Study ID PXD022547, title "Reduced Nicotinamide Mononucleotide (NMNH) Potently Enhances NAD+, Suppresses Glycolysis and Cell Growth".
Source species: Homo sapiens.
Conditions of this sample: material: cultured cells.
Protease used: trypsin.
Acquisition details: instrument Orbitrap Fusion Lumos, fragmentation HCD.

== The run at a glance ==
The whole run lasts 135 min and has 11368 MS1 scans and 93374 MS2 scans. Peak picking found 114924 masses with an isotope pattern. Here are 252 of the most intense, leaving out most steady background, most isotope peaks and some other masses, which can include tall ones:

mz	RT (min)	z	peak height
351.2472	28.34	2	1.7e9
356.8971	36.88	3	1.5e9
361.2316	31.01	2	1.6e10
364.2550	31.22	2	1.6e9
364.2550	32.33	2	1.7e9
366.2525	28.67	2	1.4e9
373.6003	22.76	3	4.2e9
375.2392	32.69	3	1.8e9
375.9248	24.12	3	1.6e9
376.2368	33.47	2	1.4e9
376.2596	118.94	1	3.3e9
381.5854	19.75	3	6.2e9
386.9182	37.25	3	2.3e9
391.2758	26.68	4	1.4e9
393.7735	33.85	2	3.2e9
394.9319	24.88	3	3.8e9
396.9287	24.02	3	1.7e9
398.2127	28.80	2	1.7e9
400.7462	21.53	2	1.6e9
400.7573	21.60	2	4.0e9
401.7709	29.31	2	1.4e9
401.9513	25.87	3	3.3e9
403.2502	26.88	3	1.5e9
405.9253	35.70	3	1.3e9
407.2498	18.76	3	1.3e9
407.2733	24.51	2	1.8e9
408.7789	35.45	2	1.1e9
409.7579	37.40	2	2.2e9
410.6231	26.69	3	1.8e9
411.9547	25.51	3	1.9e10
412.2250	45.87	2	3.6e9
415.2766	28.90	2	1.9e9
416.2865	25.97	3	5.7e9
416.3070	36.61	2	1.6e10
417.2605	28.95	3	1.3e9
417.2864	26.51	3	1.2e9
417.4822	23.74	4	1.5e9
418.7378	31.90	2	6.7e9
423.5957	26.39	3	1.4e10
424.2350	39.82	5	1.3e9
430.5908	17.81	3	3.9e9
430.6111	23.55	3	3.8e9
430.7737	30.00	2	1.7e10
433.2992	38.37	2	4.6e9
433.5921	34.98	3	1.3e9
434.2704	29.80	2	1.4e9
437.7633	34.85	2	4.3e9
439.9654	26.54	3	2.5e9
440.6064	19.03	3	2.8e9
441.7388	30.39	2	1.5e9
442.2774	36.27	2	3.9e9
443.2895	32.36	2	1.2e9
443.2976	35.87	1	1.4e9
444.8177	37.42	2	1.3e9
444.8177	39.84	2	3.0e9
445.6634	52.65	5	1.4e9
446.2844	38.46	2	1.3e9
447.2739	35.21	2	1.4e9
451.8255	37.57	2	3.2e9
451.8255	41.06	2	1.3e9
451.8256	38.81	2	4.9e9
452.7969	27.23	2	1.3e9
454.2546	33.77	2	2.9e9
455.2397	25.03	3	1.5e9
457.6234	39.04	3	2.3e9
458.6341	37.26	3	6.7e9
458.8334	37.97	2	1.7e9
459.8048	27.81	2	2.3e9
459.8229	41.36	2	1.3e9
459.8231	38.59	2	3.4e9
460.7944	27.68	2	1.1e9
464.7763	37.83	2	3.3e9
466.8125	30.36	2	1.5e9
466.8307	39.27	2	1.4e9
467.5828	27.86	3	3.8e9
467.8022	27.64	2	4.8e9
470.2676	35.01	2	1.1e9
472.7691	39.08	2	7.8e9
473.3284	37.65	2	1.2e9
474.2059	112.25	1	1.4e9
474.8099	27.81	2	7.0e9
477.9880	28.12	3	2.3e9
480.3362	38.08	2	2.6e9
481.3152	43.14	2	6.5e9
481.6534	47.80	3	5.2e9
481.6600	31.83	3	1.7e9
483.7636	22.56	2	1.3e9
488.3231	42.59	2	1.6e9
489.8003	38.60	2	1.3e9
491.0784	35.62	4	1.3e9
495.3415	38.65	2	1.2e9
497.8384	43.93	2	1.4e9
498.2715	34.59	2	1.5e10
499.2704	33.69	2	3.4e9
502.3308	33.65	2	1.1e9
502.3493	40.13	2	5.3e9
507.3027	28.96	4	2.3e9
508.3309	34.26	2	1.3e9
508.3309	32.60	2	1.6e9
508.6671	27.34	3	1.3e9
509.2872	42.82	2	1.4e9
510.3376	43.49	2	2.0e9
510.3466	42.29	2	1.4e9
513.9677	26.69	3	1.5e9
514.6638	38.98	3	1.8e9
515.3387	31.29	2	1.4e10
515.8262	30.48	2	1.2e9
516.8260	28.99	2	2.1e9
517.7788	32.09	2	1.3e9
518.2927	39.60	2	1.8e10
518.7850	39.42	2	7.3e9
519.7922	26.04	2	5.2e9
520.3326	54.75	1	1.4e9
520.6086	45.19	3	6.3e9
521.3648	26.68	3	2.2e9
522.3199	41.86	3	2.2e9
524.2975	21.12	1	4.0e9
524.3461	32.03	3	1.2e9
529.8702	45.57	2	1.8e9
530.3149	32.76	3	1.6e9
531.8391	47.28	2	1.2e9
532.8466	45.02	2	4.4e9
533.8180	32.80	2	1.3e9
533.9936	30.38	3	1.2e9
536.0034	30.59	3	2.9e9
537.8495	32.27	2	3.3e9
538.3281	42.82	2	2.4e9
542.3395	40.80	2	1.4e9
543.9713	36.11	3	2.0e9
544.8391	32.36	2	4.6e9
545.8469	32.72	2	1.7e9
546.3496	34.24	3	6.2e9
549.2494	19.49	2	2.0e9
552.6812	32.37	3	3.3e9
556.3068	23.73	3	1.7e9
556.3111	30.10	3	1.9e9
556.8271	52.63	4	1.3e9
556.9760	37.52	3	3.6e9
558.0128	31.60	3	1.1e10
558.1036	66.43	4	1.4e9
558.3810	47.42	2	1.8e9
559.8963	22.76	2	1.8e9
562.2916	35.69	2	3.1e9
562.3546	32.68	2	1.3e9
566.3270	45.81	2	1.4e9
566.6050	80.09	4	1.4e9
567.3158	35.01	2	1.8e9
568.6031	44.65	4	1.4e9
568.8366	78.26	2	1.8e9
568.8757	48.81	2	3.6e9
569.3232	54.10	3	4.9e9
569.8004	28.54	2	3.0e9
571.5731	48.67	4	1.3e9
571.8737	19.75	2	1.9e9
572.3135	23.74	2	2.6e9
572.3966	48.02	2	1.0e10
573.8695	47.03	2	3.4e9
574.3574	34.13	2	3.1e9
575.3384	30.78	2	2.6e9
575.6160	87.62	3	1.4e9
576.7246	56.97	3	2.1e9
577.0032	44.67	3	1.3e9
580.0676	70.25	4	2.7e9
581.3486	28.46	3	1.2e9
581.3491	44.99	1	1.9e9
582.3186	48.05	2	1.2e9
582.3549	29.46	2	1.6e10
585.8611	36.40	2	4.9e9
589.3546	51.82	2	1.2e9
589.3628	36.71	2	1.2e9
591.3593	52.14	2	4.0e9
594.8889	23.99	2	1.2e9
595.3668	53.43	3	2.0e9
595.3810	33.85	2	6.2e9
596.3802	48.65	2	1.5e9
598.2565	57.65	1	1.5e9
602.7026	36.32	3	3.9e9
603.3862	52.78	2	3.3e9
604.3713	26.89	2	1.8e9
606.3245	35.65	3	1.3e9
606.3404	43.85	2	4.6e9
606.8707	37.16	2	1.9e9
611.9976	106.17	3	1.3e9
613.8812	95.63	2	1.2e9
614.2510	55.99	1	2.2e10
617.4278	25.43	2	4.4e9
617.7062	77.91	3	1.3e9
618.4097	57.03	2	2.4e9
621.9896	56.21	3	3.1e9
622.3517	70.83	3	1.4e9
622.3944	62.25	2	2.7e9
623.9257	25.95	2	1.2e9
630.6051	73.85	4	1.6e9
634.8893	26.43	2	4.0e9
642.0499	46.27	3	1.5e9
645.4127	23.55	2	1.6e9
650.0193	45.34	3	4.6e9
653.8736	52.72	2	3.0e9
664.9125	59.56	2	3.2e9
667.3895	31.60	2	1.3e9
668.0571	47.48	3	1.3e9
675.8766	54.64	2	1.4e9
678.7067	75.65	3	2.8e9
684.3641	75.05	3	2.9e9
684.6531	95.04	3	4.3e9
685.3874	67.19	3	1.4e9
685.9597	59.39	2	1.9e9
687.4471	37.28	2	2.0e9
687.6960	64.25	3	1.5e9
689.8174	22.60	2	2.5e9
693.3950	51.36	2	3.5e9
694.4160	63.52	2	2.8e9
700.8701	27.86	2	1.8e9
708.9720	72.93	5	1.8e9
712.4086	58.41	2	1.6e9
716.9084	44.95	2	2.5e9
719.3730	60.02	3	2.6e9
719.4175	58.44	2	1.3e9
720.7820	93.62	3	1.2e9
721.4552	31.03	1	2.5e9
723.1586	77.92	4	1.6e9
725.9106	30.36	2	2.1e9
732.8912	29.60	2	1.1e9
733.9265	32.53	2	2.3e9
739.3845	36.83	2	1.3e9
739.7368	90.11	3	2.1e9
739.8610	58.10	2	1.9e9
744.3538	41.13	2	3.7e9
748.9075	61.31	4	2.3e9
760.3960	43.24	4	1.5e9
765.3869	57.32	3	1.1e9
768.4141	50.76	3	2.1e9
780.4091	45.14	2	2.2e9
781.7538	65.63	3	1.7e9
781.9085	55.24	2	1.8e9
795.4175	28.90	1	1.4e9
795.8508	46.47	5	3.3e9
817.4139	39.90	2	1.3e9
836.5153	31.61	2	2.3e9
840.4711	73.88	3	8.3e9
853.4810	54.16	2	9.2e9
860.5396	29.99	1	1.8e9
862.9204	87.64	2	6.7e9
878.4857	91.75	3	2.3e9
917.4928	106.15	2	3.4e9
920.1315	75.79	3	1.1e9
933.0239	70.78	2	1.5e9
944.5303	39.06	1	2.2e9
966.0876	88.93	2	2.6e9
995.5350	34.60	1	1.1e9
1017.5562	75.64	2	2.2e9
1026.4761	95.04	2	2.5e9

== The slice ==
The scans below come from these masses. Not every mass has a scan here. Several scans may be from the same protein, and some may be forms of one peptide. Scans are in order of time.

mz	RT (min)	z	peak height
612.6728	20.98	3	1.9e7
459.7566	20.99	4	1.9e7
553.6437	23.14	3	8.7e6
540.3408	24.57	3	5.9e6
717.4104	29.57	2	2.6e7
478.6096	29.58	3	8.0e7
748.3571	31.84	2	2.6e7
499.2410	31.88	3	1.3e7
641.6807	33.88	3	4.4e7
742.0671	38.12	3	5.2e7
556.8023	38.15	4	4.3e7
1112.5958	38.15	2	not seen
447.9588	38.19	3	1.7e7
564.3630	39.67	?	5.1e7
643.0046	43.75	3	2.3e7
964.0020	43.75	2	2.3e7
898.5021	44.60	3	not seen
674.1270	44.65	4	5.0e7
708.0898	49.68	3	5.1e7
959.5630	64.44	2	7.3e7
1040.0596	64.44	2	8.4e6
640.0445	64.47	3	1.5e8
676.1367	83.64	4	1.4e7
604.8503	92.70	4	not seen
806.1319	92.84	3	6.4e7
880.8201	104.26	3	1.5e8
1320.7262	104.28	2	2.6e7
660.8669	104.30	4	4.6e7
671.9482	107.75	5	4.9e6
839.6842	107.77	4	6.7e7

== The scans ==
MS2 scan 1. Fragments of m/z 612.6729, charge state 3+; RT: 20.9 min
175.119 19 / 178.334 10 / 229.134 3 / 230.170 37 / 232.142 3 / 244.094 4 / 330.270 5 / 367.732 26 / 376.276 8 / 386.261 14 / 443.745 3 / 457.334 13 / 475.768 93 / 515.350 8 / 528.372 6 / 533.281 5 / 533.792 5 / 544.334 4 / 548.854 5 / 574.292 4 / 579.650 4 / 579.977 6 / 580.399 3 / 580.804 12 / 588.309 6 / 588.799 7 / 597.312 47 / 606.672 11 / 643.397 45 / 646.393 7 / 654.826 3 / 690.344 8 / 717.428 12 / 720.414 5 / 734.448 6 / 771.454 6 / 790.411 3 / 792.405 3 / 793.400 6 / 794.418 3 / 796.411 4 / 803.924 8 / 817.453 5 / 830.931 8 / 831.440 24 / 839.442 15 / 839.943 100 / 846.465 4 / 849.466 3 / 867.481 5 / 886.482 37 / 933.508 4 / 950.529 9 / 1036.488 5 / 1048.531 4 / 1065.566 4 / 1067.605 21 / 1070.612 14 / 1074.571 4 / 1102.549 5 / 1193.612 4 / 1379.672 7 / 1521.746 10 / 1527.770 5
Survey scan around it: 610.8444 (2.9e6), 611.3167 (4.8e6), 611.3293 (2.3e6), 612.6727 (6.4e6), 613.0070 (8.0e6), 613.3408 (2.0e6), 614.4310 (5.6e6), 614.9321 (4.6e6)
Candidate sequences: {"VK[TMT6plex]ADQDSEAMK[TMT6plex]R": "very strong"}
Ion assignments: y1 at 175.12; whole tag at 230.17; int DQ at 244.09; y4^2+ at 367.73; b6^2+ at 443.75; b2 at 457.33; y6^2+ at 475.77; y2-NH3 at 515.35; b3 at 528.37; y7^2+ at 533.28; y11^3+ at 579.65; y8-H2O^2+ at 588.31; y8-NH3^2+ at 588.80; y8^2+ at 597.31; p-H2O^3+ at 606.67; b4 at 643.40; y3-NH3 at 646.39; y9^2+ at 654.83; y10^2+ at 690.34; y4-NH3 at 717.43; y4 at 734.45; b5 at 771.45; b11^2+ at 831.44; y5-NH3 at 846.47; b6 at 886.48; y6-NH3 at 933.51; y6 at 950.53; y7-NH3 at 1048.53; y7 at 1065.57; b8 at 1102.55; y8 at 1193.61; y10 at 1379.67

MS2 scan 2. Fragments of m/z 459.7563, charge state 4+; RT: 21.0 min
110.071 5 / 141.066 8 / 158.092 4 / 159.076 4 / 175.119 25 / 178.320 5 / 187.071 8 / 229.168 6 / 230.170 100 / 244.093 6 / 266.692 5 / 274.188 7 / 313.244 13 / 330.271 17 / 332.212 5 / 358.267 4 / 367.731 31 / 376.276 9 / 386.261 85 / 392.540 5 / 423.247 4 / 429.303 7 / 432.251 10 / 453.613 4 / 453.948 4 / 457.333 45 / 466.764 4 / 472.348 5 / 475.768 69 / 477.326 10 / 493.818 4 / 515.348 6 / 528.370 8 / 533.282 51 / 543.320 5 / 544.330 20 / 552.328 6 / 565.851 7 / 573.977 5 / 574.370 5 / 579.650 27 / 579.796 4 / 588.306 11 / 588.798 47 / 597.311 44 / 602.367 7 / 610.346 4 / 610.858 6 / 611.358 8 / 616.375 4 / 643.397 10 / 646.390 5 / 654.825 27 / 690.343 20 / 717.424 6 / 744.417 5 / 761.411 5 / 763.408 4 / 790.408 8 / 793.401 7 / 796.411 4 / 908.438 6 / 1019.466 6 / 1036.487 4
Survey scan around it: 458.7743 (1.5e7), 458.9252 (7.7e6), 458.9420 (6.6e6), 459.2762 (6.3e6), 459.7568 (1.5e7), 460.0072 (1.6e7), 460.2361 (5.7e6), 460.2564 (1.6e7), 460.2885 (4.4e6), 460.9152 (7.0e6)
Same neutral mass as scan 1, at another charge and at about the same time. Recurring here: scan 1's y1, y4^2+, y6^2+, y7^2+, y8^2+, y9^2+, y10^2+ and y11^3+.
Candidate sequences: {"VK[TMT6plex]ADQDSEAMK[TMT6plex]R": "very strong"}
Ion assignments: y1-NH3 at 158.09; int AD-CO at 159.08; y1 at 175.12; int AD at 187.07; b2^2+ at 229.17; whole tag at 230.17; int DQ at 244.09; y2^2+ at 266.69; y3^2+ at 332.21; y4^2+ at 367.73; y5-H2O^2+ at 423.25; int K[TMT6plex]A at 429.30; y5^2+ at 432.25; b2 at 457.33; y6-H2O^2+ at 466.76; y6^2+ at 475.77; y2-NH3 at 515.35; b3 at 528.37; y7^2+ at 533.28; int K[TMT6plex]AD at 544.33; y11^3+ at 579.65; y8-H2O^2+ at 588.31; y8-NH3^2+ at 588.80; y8^2+ at 597.31; b4 at 643.40; y3-NH3 at 646.39; y9^2+ at 654.83; y10^2+ at 690.34; y4-NH3 at 717.42

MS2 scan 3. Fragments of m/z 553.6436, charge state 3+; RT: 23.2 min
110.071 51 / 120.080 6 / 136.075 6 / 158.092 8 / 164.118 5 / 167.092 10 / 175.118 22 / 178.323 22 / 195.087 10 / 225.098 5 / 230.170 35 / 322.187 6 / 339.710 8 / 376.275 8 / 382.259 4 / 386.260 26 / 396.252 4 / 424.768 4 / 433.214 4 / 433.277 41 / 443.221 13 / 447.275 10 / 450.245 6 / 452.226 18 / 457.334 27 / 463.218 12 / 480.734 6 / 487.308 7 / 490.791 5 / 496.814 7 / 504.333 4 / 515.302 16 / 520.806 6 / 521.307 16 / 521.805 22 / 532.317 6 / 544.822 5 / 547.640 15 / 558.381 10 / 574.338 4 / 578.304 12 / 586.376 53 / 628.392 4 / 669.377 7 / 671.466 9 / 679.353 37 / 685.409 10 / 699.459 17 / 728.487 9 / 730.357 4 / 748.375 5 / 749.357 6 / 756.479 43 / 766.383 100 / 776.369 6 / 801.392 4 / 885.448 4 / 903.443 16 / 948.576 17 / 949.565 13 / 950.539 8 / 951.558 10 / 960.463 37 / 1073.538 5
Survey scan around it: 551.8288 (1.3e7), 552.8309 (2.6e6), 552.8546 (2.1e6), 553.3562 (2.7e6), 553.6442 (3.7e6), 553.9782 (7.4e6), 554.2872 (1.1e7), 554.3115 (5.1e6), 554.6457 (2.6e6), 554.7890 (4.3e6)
Candidate sequences: {"VK[TMT6plex]ELGHSTQQFR": "very strong"}
Ion assignments: Imm-H at 110.07; Imm-F at 120.08; y1-NH3 at 158.09; int GH-CO at 167.09; y1 at 175.12; int GH at 195.09; int HS at 225.10; whole tag at 230.17; y2 at 322.19; y3-NH3 at 433.21; y7-H2O^2+ at 443.22; b6^2+ at 447.28; y3 at 450.25; y7^2+ at 452.23; b2 at 457.33; y8^2+ at 480.73; int K[TMT6plex]E at 487.31; b7^2+ at 490.79; p-H2O^3+ at 547.64; a3 at 558.38; y4 at 578.30; b3 at 586.38; b10^2+ at 669.38; a4 at 671.47; y5 at 679.35; b4 at 699.46; a5 at 728.49; y6-H2O at 748.38; y6-NH3 at 749.36; b5 at 756.48; y6 at 766.38; y7 at 903.44; y8 at 960.46; y9 at 1073.54

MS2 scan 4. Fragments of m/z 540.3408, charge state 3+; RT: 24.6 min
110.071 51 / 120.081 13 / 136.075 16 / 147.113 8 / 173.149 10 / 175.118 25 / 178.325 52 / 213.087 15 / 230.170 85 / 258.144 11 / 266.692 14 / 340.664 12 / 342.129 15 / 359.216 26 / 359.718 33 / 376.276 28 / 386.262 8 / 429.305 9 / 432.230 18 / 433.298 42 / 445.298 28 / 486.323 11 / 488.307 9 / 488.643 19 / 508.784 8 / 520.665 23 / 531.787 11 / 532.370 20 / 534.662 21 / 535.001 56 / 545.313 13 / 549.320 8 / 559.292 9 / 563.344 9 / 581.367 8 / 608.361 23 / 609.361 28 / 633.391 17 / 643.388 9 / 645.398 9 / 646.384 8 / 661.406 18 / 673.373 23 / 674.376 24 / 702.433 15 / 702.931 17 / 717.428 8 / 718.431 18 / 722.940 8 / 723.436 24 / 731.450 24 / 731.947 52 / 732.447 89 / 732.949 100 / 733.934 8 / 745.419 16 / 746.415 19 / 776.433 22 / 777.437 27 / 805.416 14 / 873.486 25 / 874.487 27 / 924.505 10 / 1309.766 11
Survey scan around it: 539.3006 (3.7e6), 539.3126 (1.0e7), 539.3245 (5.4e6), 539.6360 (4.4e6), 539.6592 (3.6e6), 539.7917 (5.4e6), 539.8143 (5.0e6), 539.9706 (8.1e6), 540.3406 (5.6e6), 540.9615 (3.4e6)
Candidate sequences: no reliable match

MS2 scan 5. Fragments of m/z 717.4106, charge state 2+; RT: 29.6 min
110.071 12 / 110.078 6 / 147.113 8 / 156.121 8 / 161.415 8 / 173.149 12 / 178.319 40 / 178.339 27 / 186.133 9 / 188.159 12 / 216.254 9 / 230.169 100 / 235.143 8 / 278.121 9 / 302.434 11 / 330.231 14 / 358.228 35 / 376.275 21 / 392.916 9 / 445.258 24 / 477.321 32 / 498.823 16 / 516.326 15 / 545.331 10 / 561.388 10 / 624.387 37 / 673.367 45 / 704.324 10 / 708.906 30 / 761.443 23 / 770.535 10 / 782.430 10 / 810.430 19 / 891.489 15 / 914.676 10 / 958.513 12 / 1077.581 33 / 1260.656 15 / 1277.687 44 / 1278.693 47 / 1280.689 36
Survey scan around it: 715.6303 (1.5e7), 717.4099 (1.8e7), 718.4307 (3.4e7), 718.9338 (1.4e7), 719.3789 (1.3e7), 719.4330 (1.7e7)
Candidate sequences: {"[TMT6plex]-QSVEHFTK[TMT6plex]": "very strong"}
Ion assignments: Imm-H at 110.07; whole tag at 230.17; a1 at 330.23; b1 at 358.23; y1 at 376.28; b2 at 445.26; y2 at 477.32; a3 at 516.33; y3 at 624.39; b4 at 673.37; p-NH3^2+ at 708.91; y4 at 761.44; a5 at 782.43; b5 at 810.43

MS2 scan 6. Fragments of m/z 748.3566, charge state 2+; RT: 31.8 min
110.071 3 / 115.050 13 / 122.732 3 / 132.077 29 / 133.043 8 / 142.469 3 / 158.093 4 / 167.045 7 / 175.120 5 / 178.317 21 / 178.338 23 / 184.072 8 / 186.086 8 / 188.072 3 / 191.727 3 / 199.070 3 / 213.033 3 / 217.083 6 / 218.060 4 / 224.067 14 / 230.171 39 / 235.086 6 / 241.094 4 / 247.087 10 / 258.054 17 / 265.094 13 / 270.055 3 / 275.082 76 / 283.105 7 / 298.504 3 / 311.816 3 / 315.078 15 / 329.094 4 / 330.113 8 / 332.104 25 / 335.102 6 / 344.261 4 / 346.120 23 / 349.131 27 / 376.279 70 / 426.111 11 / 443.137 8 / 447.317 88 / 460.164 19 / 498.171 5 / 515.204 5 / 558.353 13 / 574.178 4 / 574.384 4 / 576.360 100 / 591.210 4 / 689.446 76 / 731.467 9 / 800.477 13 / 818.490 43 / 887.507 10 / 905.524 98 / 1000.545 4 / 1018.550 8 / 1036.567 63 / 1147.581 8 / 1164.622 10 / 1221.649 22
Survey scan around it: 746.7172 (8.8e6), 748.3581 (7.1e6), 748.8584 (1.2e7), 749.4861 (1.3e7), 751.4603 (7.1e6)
Candidate sequences: {"NC[Carbamidomethyl]GQMSEIEAK[TMT6plex]": "very strong"}
Ion assignments: Imm-C(cam) at 133.04; int SE at 217.08; int C[Carbamidomethyl]G at 218.06; whole tag at 230.17; a2 at 247.09; b2-NH3 at 258.05; b2 at 275.08; b3-NH3 at 315.08; b3 at 332.10; int C[Carbamidomethyl]GQ at 346.12; y1 at 376.28; b4-NH3 at 443.14; y2 at 447.32; b4 at 460.16; y3-H2O at 558.35; b5-NH3 at 574.18; y3 at 576.36; b5 at 591.21; y4 at 689.45; y5-H2O at 800.48; y5 at 818.49; y6-H2O at 887.51; y6 at 905.52; y7-H2O at 1018.55; y7 at 1036.57; y8 at 1164.62; y9 at 1221.65

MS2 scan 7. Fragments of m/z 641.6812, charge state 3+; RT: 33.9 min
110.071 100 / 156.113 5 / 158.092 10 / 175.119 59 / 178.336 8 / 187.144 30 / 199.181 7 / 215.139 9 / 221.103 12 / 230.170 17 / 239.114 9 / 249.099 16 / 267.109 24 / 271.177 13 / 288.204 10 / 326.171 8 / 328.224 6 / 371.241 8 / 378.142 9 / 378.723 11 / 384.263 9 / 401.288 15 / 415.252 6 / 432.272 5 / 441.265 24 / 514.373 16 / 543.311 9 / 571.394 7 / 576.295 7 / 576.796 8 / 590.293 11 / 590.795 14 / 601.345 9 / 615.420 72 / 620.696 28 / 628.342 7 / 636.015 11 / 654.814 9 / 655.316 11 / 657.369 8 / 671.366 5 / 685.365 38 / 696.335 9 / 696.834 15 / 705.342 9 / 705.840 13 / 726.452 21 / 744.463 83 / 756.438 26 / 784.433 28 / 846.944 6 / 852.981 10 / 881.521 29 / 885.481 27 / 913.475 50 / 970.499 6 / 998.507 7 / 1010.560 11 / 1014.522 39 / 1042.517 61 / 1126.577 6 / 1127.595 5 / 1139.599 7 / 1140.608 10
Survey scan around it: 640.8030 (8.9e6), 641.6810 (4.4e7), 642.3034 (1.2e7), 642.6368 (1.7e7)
Candidate sequences: {"TLREQGVEEHETLLLR": "very strong"}
Ion assignments: Imm-H at 110.07; y1-NH3 at 158.09; y1 at 175.12; a2 at 187.14; b2 at 215.14; int EH-CO at 239.11; int EH-H2O at 249.10; int EH at 267.11; y2-NH3 at 271.18; y2 at 288.20; int TLL at 328.22; b3 at 371.24; y3-NH3 at 384.26; y3 at 401.29; y7^2+ at 441.27; y4 at 514.37; b10^2+ at 590.29; b10^2+ 13C at 590.80; y5 at 615.42; b5 at 628.34; b11^2+ at 654.81; b11^2+ 13C at 655.32; a6 at 657.37; b6 at 685.37; b12-H2O^2+ at 696.34; b12-H2O^2+ 13C at 696.83; b12^2+ at 705.34; b12^2+ 13C at 705.84; y6-H2O at 726.45; y6 at 744.46; a7 at 756.44; b7 at 784.43; y7 at 881.52; a8 at 885.48; b8 at 913.48; y8 at 1010.56; a9 at 1014.52; b9 at 1042.52; y9 at 1139.60; y9 13C at 1140.61

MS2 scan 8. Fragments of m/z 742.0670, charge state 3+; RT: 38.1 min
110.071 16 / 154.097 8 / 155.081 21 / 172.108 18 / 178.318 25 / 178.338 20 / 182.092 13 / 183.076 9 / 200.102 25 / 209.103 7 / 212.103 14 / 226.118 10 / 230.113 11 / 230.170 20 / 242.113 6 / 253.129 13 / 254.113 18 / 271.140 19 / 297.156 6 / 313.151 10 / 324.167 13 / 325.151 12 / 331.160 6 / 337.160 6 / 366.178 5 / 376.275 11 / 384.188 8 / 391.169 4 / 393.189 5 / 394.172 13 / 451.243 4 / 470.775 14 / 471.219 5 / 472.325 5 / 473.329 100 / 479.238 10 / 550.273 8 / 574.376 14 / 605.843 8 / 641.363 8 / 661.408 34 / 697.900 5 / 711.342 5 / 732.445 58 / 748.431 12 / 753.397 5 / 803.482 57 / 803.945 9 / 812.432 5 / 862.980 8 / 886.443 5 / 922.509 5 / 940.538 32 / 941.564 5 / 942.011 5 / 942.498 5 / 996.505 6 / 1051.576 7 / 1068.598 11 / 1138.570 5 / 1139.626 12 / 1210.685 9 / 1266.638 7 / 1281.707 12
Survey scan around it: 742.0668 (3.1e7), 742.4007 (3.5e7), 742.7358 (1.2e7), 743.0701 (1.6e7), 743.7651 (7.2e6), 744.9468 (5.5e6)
Candidate sequences: {"QAAASATQTIAAAQHAASTPK[TMT6plex]": "very strong"}
Ion assignments: Imm-H at 110.07; a2 at 172.11; b2-H2O at 182.09; b2-NH3 at 183.08; b2 at 200.10; int HA at 209.10; int TQ-H2O at 212.10; int TQ at 230.11; whole tag at 230.17; b3-H2O at 253.13; b3-NH3 at 254.11; b3 at 271.14; int TQT-H2O at 313.15; b4-H2O at 324.17; b4-NH3 at 325.15; int TQT at 331.16; int AQH at 337.16; y1 at 376.28; y7^2+ at 470.78; y2 at 473.33; y3 at 574.38; y10^2+ at 605.84; y11^2+ at 641.36; y4 at 661.41; y12^2+ at 697.90; b8-H2O at 711.34; y5 at 732.45; y13^2+ at 748.43; y6 at 803.48; y14-NH3^2+ at 803.95; y15^2+ at 862.98; y7 at 940.54; y17^2+ at 942.01; b11-H2O at 996.51; y8-NH3 at 1051.58; y8 at 1068.60; b13-H2O at 1138.57; y9 at 1139.63; y10 at 1210.69; b14-H2O at 1266.64; y11 at 1281.71

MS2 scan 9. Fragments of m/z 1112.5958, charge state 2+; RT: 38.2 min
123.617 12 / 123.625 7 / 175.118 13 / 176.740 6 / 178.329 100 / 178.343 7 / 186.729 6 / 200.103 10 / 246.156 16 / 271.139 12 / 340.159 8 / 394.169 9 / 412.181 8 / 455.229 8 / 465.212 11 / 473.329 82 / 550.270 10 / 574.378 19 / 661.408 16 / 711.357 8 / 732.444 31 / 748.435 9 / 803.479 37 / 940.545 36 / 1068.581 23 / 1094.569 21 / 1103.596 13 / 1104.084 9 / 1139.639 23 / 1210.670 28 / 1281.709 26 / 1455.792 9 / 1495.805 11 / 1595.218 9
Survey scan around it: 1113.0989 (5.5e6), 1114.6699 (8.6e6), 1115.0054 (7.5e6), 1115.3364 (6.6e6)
The same neutral mass as scan 8, in a different charge state and at about the same time. Recurring here: that scan's y4, y5, y6, y7, y9, y10, y11 and y13^2+.
Candidate sequences: {"QAAASATQTIAAAQHAASTPK[TMT6plex]": "very strong"}
Ion assignments: b2 at 200.10; b3 at 271.14; b5-NH3 at 412.18; y2 at 473.33; y3 at 574.38; y4 at 661.41; b15^2+ at 711.36; y5 at 732.44; y13^2+ at 748.44; y6 at 803.48; y7 at 940.55; p-H2O^2+ at 1103.60; p-NH3^2+ at 1104.08; y9 at 1139.64; y10 at 1210.67; y11 at 1281.71

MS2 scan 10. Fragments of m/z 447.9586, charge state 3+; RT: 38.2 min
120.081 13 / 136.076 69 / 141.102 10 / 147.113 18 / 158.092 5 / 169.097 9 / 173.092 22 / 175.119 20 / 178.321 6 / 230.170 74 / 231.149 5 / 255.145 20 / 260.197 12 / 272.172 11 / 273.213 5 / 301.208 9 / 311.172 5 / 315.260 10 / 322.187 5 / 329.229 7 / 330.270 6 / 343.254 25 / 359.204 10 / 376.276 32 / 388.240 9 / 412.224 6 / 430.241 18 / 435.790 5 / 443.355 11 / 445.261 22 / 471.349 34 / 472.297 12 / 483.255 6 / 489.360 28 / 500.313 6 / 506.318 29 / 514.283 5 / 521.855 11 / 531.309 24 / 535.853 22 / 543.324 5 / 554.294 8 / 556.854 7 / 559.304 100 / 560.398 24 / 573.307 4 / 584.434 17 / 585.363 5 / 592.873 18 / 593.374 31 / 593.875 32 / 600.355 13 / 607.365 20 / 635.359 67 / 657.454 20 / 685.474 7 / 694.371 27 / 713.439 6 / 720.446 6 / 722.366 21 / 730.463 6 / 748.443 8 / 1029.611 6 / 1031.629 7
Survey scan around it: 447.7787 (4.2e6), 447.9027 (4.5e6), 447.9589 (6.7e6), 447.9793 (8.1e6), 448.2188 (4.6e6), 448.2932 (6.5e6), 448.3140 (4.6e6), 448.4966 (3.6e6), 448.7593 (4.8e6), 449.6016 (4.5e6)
Candidate sequences: {"[TMT6plex]-LEQLK[TMT6plex]PR": "strong"}
Ion assignments: y1-NH3 at 158.09; y1 at 175.12; whole tag at 230.17; y2-NH3 at 255.15; y2 at 272.17; a1 at 315.26; b1 at 343.25; y5^2+ at 435.79; b2 at 472.30; y6^2+ at 500.31; b5^2+ at 535.85; b3 at 600.36; b4 at 713.44

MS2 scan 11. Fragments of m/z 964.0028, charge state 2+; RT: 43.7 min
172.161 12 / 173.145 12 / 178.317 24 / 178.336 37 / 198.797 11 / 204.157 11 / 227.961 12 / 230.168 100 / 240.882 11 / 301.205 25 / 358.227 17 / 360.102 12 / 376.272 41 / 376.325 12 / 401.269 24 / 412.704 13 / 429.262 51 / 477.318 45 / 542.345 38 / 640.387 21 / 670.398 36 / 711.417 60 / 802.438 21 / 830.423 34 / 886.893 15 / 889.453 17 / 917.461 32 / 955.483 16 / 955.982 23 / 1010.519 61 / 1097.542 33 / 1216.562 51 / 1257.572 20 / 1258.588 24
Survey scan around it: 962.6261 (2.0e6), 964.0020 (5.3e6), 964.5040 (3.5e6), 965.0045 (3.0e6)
Candidate sequences: {"[TMT6plex]-AGALQC[Carbamidomethyl]SPSDAYTK[TMT6plex]": "very strong"}
Ion assignments: whole tag at 230.17; b1 at 301.21; b2 at 358.23; y1 at 376.27; a3 at 401.27; b3 at 429.26; y2 at 477.32; b4 at 542.35; y3 at 640.39; b5 at 670.40; y4 at 711.42; a6 at 802.44; b6 at 830.42; b7 at 917.46; p-NH3^2+ at 955.48; p-NH3^2+ 13C at 955.98; y7 at 1010.52; y8 at 1097.54; b10 at 1216.56; y9 at 1257.57

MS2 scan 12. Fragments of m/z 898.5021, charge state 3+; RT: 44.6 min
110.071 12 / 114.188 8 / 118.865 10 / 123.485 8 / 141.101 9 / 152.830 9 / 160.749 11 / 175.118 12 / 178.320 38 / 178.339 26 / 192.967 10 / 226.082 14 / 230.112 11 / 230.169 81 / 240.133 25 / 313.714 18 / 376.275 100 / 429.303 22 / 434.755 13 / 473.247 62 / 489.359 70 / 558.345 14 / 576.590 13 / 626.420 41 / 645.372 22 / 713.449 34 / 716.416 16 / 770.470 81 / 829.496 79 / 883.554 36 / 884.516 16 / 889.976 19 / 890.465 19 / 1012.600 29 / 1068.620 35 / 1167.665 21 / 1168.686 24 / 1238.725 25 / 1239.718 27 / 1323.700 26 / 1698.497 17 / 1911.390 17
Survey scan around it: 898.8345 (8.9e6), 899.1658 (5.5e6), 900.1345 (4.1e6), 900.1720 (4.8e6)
Candidate sequences: {"LASEAK[TMT6plex]PAAVAAENEEIGSHIK[TMT6plex]": "strong"}
Ion assignments: Imm-H at 110.07; whole tag at 230.17; int PAA at 240.13; y3^2+ at 313.71; y1 at 376.28; int AK[TMT6plex] at 429.30; y2 at 489.36; int EAK[TMT6plex] at 558.35; y3 at 626.42; int SEAK[TMT6plex] at 645.37; y4 at 713.45; y5 at 770.47; b6 at 829.50; y6 at 883.55; y7 at 1012.60; b9 at 1068.62; b11 at 1238.73; b11 13C at 1239.72

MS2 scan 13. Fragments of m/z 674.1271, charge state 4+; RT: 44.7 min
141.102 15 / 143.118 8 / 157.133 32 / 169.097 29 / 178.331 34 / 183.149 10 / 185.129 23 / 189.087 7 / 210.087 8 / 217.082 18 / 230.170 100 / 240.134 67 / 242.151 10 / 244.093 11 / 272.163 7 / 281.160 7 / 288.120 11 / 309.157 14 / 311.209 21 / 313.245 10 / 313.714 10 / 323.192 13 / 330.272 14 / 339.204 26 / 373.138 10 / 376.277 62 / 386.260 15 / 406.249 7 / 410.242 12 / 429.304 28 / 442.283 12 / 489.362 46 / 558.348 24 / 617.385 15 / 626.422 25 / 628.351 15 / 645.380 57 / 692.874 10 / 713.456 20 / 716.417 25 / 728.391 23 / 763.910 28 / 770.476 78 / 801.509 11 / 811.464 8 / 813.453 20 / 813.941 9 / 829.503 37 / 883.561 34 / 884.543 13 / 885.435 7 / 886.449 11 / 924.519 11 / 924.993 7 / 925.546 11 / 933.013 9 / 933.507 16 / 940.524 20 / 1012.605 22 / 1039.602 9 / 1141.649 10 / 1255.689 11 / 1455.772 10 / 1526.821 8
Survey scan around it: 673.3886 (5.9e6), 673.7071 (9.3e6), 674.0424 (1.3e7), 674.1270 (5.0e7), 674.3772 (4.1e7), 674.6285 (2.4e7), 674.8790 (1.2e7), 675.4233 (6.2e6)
The same neutral mass as scan 12, at another charge and at about the same time. The peaks in common include scan 12's y1, y2, y3, y3^2+, y4, y5, y6 and y7.
Candidate sequences: {"LASEAK[TMT6plex]PAAVAAENEEIGSHIK[TMT6plex]": "very strong"}
Ion assignments: int PA-CO at 141.10; a2 at 157.13; int PA at 169.10; b2 at 185.13; int SE-CO at 189.09; int SE at 217.08; whole tag at 230.17; int PAA at 240.13; int AAV at 242.15; int EN at 244.09; b3 at 272.16; int ASE at 288.12; y3^2+ at 313.71; int PAAV at 339.20; int ENE at 373.14; y1 at 376.28; b6-H2O^2+ at 406.25; int PAAVA at 410.24; int AK[TMT6plex] at 429.30; y6^2+ at 442.28; y2 at 489.36; int EAK[TMT6plex] at 558.35; y3 at 626.42; y9^2+ at 628.35; int SEAK[TMT6plex] at 645.38; y10^2+ at 692.87; y4 at 713.46; y11^2+ at 728.39; y12^2+ at 763.91; y5 at 770.48; a6 at 801.51; y13^2+ at 813.45; b6 at 829.50; y6 at 883.56; y16^2+ at 933.01; y16^2+ 13C at 933.51; y7 at 1012.61; y8 at 1141.65; y9 at 1255.69; y11 at 1455.77; y12 at 1526.82

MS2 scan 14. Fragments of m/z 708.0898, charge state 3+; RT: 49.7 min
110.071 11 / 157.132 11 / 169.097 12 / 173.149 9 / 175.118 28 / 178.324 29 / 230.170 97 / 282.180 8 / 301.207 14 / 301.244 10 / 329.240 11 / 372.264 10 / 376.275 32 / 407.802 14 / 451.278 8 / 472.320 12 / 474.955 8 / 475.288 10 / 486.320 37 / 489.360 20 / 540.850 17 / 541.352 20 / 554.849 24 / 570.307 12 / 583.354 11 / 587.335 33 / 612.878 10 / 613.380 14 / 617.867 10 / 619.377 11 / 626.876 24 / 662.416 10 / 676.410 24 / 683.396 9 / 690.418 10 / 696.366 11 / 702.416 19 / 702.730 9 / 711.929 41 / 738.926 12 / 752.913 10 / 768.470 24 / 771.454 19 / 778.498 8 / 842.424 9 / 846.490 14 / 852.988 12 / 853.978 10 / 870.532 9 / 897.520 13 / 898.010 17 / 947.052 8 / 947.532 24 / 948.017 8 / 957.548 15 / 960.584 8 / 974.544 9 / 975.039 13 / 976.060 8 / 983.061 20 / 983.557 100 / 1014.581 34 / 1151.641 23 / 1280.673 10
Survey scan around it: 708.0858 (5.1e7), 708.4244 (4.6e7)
Candidate sequences: {"[TMT6plex]-VGK[TMT6plex]VEHGSVALPAIMR": "very strong"}
Ion assignments: Imm-H at 110.07; int PA at 169.10; y1 at 175.12; whole tag at 230.17; int ALP at 282.18; a1 at 301.24; b1 at 329.24; b3^2+ at 372.26; b5^2+ at 486.32; b6^2+ at 554.85; y5-NH3 at 570.31; b7^2+ at 583.35; y5 at 587.34; b8-H2O^2+ at 617.87; b8^2+ at 626.88; b9^2+ at 676.41; y6-NH3 at 683.40; p-NH3^3+ at 702.42; b10^2+ at 711.93; b11^2+ at 768.47; y7 at 771.45; y8 at 870.53; y15^2+ at 897.52; y9 at 957.55; y10 at 1014.58; y11 at 1151.64; y12 at 1280.67

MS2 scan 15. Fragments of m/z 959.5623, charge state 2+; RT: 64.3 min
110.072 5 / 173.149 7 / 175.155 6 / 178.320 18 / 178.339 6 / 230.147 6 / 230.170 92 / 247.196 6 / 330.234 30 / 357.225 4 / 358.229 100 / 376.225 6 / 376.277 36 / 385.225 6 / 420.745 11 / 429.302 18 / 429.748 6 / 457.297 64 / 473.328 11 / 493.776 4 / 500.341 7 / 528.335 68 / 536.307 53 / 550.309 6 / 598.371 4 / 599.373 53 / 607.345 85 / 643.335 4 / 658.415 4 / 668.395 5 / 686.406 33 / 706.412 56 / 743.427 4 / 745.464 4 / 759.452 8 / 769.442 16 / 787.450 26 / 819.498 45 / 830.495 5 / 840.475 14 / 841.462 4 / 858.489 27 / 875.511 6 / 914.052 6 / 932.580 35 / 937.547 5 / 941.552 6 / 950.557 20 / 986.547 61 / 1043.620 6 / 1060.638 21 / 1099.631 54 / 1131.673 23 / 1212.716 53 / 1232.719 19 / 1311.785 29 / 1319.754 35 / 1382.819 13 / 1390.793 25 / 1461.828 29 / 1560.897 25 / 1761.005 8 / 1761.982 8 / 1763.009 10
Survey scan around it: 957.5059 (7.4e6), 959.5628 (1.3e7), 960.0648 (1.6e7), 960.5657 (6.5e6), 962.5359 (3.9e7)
Candidate sequences: {"[TMT6plex]-QVAASTAQLLVAC[Carbamidomethyl]K[TMT6plex]": "very strong"}
Ion assignments: whole tag at 230.17; a1 at 330.23; b1 at 358.23; y1 at 376.28; a2 at 429.30; b2 at 457.30; a3 at 500.34; b3 at 528.34; y2 at 536.31; b4 at 599.37; y3 at 607.35; b5-H2O at 668.40; b5 at 686.41; y4 at 706.41; a6 at 759.45; b6-H2O at 769.44; b6 at 787.45; y5 at 819.50; a7 at 830.50; b7-H2O at 840.48; b7-NH3 at 841.46; b7 at 858.49; y6 at 932.58; p-H2O^2+ at 950.56; b8 at 986.55; y7-NH3 at 1043.62; y7 at 1060.64; b9 at 1099.63; y8 at 1131.67; b10 at 1212.72; y9 at 1232.72; b11 at 1311.79; y10 at 1319.75; b12 at 1382.82; y11 at 1390.79; y12 at 1461.83; y13 at 1560.90

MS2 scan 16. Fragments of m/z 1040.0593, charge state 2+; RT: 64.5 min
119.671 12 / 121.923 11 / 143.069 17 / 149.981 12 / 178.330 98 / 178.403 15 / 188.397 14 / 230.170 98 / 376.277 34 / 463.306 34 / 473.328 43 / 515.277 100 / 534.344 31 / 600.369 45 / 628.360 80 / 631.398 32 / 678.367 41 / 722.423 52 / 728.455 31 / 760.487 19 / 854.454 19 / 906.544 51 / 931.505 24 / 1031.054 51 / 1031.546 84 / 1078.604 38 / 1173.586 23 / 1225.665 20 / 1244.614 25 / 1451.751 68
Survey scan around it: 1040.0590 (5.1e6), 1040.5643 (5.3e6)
Candidate sequences: {"[TMT6plex]-NGNLPEFGDAISTASK[TMT6plex]": "very strong"}
Ion assignments: whole tag at 230.17; y1 at 376.28; y2 at 463.31; b3 at 515.28; y3 at 534.34; a4 at 600.37; b4 at 628.36; y5 at 722.42; b6 at 854.45; y7 at 906.54; p-H2O^2+ at 1031.05; p-NH3^2+ at 1031.55; y9 at 1078.60; b9 at 1173.59; y10 at 1225.67; b10 at 1244.61; y12 at 1451.75

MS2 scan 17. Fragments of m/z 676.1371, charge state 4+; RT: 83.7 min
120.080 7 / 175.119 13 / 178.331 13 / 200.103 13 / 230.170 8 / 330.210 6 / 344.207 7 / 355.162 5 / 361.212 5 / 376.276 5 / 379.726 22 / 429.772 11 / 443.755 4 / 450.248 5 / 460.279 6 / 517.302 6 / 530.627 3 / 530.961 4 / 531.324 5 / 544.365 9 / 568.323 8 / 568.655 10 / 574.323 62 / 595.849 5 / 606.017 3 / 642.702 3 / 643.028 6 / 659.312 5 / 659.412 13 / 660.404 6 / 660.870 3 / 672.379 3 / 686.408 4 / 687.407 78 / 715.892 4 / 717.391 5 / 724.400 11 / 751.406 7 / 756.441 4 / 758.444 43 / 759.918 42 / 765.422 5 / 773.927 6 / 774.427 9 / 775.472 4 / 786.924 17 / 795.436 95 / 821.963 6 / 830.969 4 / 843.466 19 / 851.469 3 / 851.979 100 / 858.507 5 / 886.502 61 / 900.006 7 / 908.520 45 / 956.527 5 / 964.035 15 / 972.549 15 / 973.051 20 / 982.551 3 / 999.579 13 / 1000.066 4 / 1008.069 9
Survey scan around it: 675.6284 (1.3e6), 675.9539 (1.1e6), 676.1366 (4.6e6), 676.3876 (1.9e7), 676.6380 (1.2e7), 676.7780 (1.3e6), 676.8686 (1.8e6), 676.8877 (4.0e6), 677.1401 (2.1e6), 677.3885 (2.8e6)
Candidate sequences: {"[TMT6plex]-MVGGIAQIIAAQEEMLRK[TMT6plex]ER": "very strong"}
Ion assignments: y1 at 175.12; int AQ at 200.10; whole tag at 230.17; b1 at 361.21; b2 at 460.28; b3 at 517.30; y11^3+ at 530.63; y11^3+ 13C at 530.96; y6^2+ at 531.32; y12^3+ at 568.32; y12^3+ 13C at 568.66; b4 at 574.32; y7^2+ at 595.85; y13^3+ at 606.02; a5 at 659.41; y15^3+ at 672.38; b5 at 687.41; y9-NH3^2+ at 715.89; y9^2+ at 724.40; y10-NH3^2+ at 751.41; b6 at 758.44; y10^2+ at 759.92; y11-NH3^2+ at 786.92; y11^2+ at 795.44; y12-NH3^2+ at 843.47; y12^2+ at 851.98; a7 at 858.51; b7 at 886.50; y13-NH3^2+ at 900.01; y13^2+ at 908.52; y14-NH3^2+ at 964.04; y14^2+ at 972.55; y14^2+ 13C at 973.05; b8-NH3 at 982.55; b8 at 999.58; y15^2+ at 1008.07

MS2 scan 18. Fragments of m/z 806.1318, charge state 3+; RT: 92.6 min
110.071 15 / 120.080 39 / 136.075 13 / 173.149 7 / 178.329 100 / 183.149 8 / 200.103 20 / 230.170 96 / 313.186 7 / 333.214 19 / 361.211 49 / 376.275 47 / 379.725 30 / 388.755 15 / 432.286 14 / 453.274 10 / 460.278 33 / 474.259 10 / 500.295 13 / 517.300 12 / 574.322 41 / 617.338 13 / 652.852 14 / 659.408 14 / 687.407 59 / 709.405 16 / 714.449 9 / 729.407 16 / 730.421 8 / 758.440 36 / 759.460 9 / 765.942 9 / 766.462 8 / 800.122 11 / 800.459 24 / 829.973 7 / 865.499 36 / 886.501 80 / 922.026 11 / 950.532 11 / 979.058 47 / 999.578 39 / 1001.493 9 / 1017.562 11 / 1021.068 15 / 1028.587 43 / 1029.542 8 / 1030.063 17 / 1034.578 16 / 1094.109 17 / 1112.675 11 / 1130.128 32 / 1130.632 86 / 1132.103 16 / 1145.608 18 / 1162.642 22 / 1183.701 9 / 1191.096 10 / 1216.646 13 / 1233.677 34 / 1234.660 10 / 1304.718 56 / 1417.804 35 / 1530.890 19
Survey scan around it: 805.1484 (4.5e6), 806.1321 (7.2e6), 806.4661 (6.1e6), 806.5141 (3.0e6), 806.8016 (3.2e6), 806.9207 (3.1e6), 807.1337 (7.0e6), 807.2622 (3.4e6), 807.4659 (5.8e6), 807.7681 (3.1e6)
Compared with scan 17, this peptide measures about 285.15 Da lighter. The peaks in common include scan 17's b1, b2, b3, b4, b5, b6, b7 and b8. Shifted by that mass, divided by the ion's charge: scan 17's y6^2+ to 388.76 (y4^2+ here), y7^2+ to 453.27 (y5^2+ here), y10^2+ to 617.34 (y8^2+ here), y11^2+ to 652.85 (y9^2+ here), y12^2+ to 709.41 (y10^2+ here).
Candidate sequences: {"[TMT6plex]-MVGGIAQIIAAQEEMLRK[TMT6plex]": "very strong"}
Ion assignments: int AQ at 200.10; whole tag at 230.17; int IAQ at 313.19; a1 at 333.21; b1 at 361.21; y1 at 376.28; y4^2+ at 388.76; a2 at 432.29; y5^2+ at 453.27; b2 at 460.28; b3 at 517.30; b4 at 574.32; y8^2+ at 617.34; y9^2+ at 652.85; a5 at 659.41; b5 at 687.41; y10^2+ at 709.41; b6 at 758.44; y11^2+ at 765.94; p-H2O^3+ at 800.12; p-NH3^3+ at 800.46; y12^2+ at 829.97; y13^2+ at 865.50; b7 at 886.50; y14^2+ at 922.03; y15^2+ at 950.53; y16^2+ at 979.06; b8 at 999.58; y6-NH3 at 1017.56; b17^2+ at 1021.07; y17^2+ at 1028.59; y6 at 1034.58; b9 at 1112.68; y7-NH3 at 1145.61; y7 at 1162.64; b10 at 1183.70; y8-NH3 at 1216.65; y8 at 1233.68; y9 at 1304.72; y10 at 1417.80; y11 at 1530.89

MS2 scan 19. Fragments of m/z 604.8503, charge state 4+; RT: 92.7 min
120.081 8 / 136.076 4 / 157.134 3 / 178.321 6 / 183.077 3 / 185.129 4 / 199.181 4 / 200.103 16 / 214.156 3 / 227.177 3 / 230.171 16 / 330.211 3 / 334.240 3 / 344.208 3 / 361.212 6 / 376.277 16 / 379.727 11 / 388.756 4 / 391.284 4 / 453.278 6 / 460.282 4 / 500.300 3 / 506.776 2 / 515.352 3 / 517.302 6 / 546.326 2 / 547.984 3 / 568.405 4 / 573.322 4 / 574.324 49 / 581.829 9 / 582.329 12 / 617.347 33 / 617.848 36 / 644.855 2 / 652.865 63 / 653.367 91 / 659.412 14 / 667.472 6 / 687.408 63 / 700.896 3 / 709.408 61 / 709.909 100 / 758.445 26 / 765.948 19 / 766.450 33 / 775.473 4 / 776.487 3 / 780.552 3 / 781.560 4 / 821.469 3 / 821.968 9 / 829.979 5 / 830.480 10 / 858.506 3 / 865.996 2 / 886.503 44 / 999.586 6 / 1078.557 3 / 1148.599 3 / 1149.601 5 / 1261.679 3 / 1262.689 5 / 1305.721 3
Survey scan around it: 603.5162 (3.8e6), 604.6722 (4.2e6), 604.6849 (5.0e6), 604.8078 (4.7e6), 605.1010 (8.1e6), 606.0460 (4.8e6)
The same neutral mass as scan 18, in a different charge state and at about the same time. Recurring here: that scan's y1, y4^2+, y5^2+, y8^2+, y9^2+, y10^2+, y11^2+ and y12^2+.
Candidate sequences: {"[TMT6plex]-MVGGIAQIIAAQEEMLRK[TMT6plex]": "very strong"}
Ion assignments: int IA-CO at 157.13; int IA at 185.13; int II-CO at 199.18; int AQ at 200.10; int II at 227.18; whole tag at 230.17; b1 at 361.21; y1 at 376.28; y4^2+ at 388.76; y5^2+ at 453.28; b2 at 460.28; y2-NH3 at 515.35; b3 at 517.30; a4 at 546.33; b4 at 574.32; y7^2+ at 581.83; y7^2+ 13C at 582.33; y8^2+ at 617.35; y8^2+ 13C at 617.85; y9^2+ at 652.87; y9^2+ 13C at 653.37; a5 at 659.41; b5 at 687.41; y10-NH3^2+ at 700.90; y10^2+ at 709.41; y10^2+ 13C at 709.91; b6 at 758.45; y11^2+ at 765.95; y11^2+ 13C at 766.45; y12-NH3^2+ at 821.47; y12^2+ at 829.98; a7 at 858.51; b7 at 886.50; b8 at 999.59

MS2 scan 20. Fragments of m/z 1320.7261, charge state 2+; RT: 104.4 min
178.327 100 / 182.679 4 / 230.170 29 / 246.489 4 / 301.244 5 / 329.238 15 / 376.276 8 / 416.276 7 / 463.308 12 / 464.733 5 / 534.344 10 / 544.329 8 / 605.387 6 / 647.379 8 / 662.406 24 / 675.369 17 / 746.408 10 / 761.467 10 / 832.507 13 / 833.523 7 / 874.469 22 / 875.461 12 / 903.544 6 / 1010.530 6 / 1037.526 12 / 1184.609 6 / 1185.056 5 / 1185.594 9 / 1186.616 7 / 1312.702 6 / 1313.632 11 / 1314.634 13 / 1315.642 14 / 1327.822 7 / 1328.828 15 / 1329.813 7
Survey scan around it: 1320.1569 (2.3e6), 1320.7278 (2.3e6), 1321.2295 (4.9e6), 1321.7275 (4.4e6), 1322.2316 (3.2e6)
Candidate sequences: {"[TMT6plex]-VSQMAQYFEPLTLAAVGAASK[TMT6plex]": "very strong"}
Ion assignments: whole tag at 230.17; a1 at 301.24; b1 at 329.24; y1 at 376.28; b2 at 416.28; y2 at 463.31; y3 at 534.34; b3 at 544.33; y4 at 605.39; a4 at 647.38; y5 at 662.41; b4 at 675.37; b5 at 746.41; y6 at 761.47; y7 at 832.51; b6 at 874.47; y8 at 903.54; b7 at 1037.53; b8 at 1184.61; b9 at 1313.63; b9 13C at 1314.63; b9 13C2 at 1315.64; y12 at 1327.82

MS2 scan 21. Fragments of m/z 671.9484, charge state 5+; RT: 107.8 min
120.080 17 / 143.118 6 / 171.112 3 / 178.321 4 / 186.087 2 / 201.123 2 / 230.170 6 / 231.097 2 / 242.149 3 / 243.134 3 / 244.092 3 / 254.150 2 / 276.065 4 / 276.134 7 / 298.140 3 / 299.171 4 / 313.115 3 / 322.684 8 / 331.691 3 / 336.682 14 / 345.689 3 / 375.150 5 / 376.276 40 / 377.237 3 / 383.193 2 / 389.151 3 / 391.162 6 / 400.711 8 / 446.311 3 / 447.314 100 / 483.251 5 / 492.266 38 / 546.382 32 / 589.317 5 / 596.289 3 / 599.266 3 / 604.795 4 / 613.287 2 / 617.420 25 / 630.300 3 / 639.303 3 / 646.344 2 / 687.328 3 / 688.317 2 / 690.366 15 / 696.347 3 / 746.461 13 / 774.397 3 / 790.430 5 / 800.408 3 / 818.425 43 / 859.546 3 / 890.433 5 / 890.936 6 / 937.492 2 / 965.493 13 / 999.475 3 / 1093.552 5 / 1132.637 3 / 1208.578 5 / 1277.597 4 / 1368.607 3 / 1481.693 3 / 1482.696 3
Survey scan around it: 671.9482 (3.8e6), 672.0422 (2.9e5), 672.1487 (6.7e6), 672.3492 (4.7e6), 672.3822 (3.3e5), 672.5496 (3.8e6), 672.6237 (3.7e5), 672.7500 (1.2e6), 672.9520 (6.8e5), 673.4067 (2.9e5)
Candidate sequences: {"[TMT6plex]-FDPTQFQDC[Carbamidomethyl]IIQGLTETGTDLEAVAK[TMT6plex]": "very strong"}
Ion assignments: Imm-F at 120.08; int GL-CO at 143.12; int GL at 171.11; int QG at 186.09; whole tag at 230.17; int TE at 231.10; int IQ at 242.15; int LE at 243.13; int QD at 244.09; int DC[Carbamidomethyl] at 276.07; int QF at 276.13; int IQG at 299.17; int TGTD at 375.15; y1 at 376.28; b1 at 377.24; int DC[Carbamidomethyl]I at 389.15; int FQD at 391.16; y2 at 447.31; b2 at 492.27; y3 at 546.38; b3 at 589.32; y4 at 617.42; b4 at 690.37; y5 at 746.46; a5 at 790.43; b5-H2O at 800.41; b5 at 818.43; y6 at 859.55; a6 at 937.49; b6 at 965.49; b7 at 1093.55; y9 at 1132.64; b8 at 1208.58; b9 at 1368.61; b10 at 1481.69; b10 13C at 1482.70

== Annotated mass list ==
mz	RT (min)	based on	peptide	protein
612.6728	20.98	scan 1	VK[TMT6plex]ADQDSEAMK[TMT6plex]R	TLN1
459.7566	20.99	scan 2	VK[TMT6plex]ADQDSEAMK[TMT6plex]R	TLN1
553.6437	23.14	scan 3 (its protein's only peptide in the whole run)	VK[TMT6plex]ELGHSTQQFR	BCAR1 (rests on one peptide)
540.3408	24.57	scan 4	unknown	-
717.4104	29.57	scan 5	[TMT6plex]-QSVEHFTK[TMT6plex]	BZW1
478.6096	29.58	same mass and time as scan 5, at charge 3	[TMT6plex]-QSVEHFTK[TMT6plex]	BZW1
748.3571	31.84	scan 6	NC[Carbamidomethyl]GQMSEIEAK[TMT6plex]	TLN1
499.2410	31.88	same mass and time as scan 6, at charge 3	NC[Carbamidomethyl]GQMSEIEAK[TMT6plex]	TLN1
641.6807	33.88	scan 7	TLREQGVEEHETLLLR	TLN1
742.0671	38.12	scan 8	QAAASATQTIAAAQHAASTPK[TMT6plex]	TLN1
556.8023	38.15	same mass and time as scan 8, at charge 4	QAAASATQTIAAAQHAASTPK[TMT6plex]	TLN1
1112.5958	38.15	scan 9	QAAASATQTIAAAQHAASTPK[TMT6plex]	TLN1
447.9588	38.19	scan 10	[TMT6plex]-LEQLK[TMT6plex]PR	TLN1 (or a close relative)
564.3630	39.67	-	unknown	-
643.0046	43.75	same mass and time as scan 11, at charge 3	[TMT6plex]-AGALQC[Carbamidomethyl]SPSDAYTK[TMT6plex]	TLN1
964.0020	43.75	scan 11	[TMT6plex]-AGALQC[Carbamidomethyl]SPSDAYTK[TMT6plex]	TLN1
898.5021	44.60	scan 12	LASEAK[TMT6plex]PAAVAAENEEIGSHIK[TMT6plex]	TLN1
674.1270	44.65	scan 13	LASEAK[TMT6plex]PAAVAAENEEIGSHIK[TMT6plex]	TLN1
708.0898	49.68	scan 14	[TMT6plex]-VGK[TMT6plex]VEHGSVALPAIMR	TLN1
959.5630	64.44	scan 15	[TMT6plex]-QVAASTAQLLVAC[Carbamidomethyl]K[TMT6plex]	TLN1 (or a close relative)
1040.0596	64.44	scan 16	[TMT6plex]-NGNLPEFGDAISTASK[TMT6plex]	TLN1
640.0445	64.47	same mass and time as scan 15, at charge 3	[TMT6plex]-QVAASTAQLLVAC[Carbamidomethyl]K[TMT6plex]	TLN1 (or a close relative)
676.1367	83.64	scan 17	[TMT6plex]-MVGGIAQIIAAQEEMLRK[TMT6plex]ER	TLN1
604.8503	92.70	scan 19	[TMT6plex]-MVGGIAQIIAAQEEMLRK[TMT6plex]	TLN1
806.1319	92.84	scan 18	[TMT6plex]-MVGGIAQIIAAQEEMLRK[TMT6plex]	TLN1
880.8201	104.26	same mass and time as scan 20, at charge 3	[TMT6plex]-VSQMAQYFEPLTLAAVGAASK[TMT6plex]	TLN1
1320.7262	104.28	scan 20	[TMT6plex]-VSQMAQYFEPLTLAAVGAASK[TMT6plex]	TLN1
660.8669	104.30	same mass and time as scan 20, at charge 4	[TMT6plex]-VSQMAQYFEPLTLAAVGAASK[TMT6plex]	TLN1
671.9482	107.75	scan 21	[TMT6plex]-FDPTQFQDC[Carbamidomethyl]IIQGLTETGTDLEAVAK[TMT6plex]	BZW1
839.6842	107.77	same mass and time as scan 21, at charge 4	[TMT6plex]-FDPTQFQDC[Carbamidomethyl]IIQGLTETGTDLEAVAK[TMT6plex]	BZW1

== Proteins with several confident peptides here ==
- Scans 1, 2, 6, 7, 8, 9, 10, 11, 12, 13, 14, 15, 16, 17, 18, 19 and 20: 13 peptides of Talin-1 (TLN1, Q9Y490). These scans cover residues 179-194, 285-295, 439-454, 923-943, 1416-1431, 1731-1751, 1896-1917, 1934-1947, 2323-2329, 2430-2455 and 2494-2513 of its 2541 residues. 2 of the peptides could also come from a close relative.
- Scans 5 and 21: 2 peptides of eIF5-mimic protein 2 (BZW1, Q7L1Q6). These scans cover residues 27-52 and 224-231 of its 419 residues.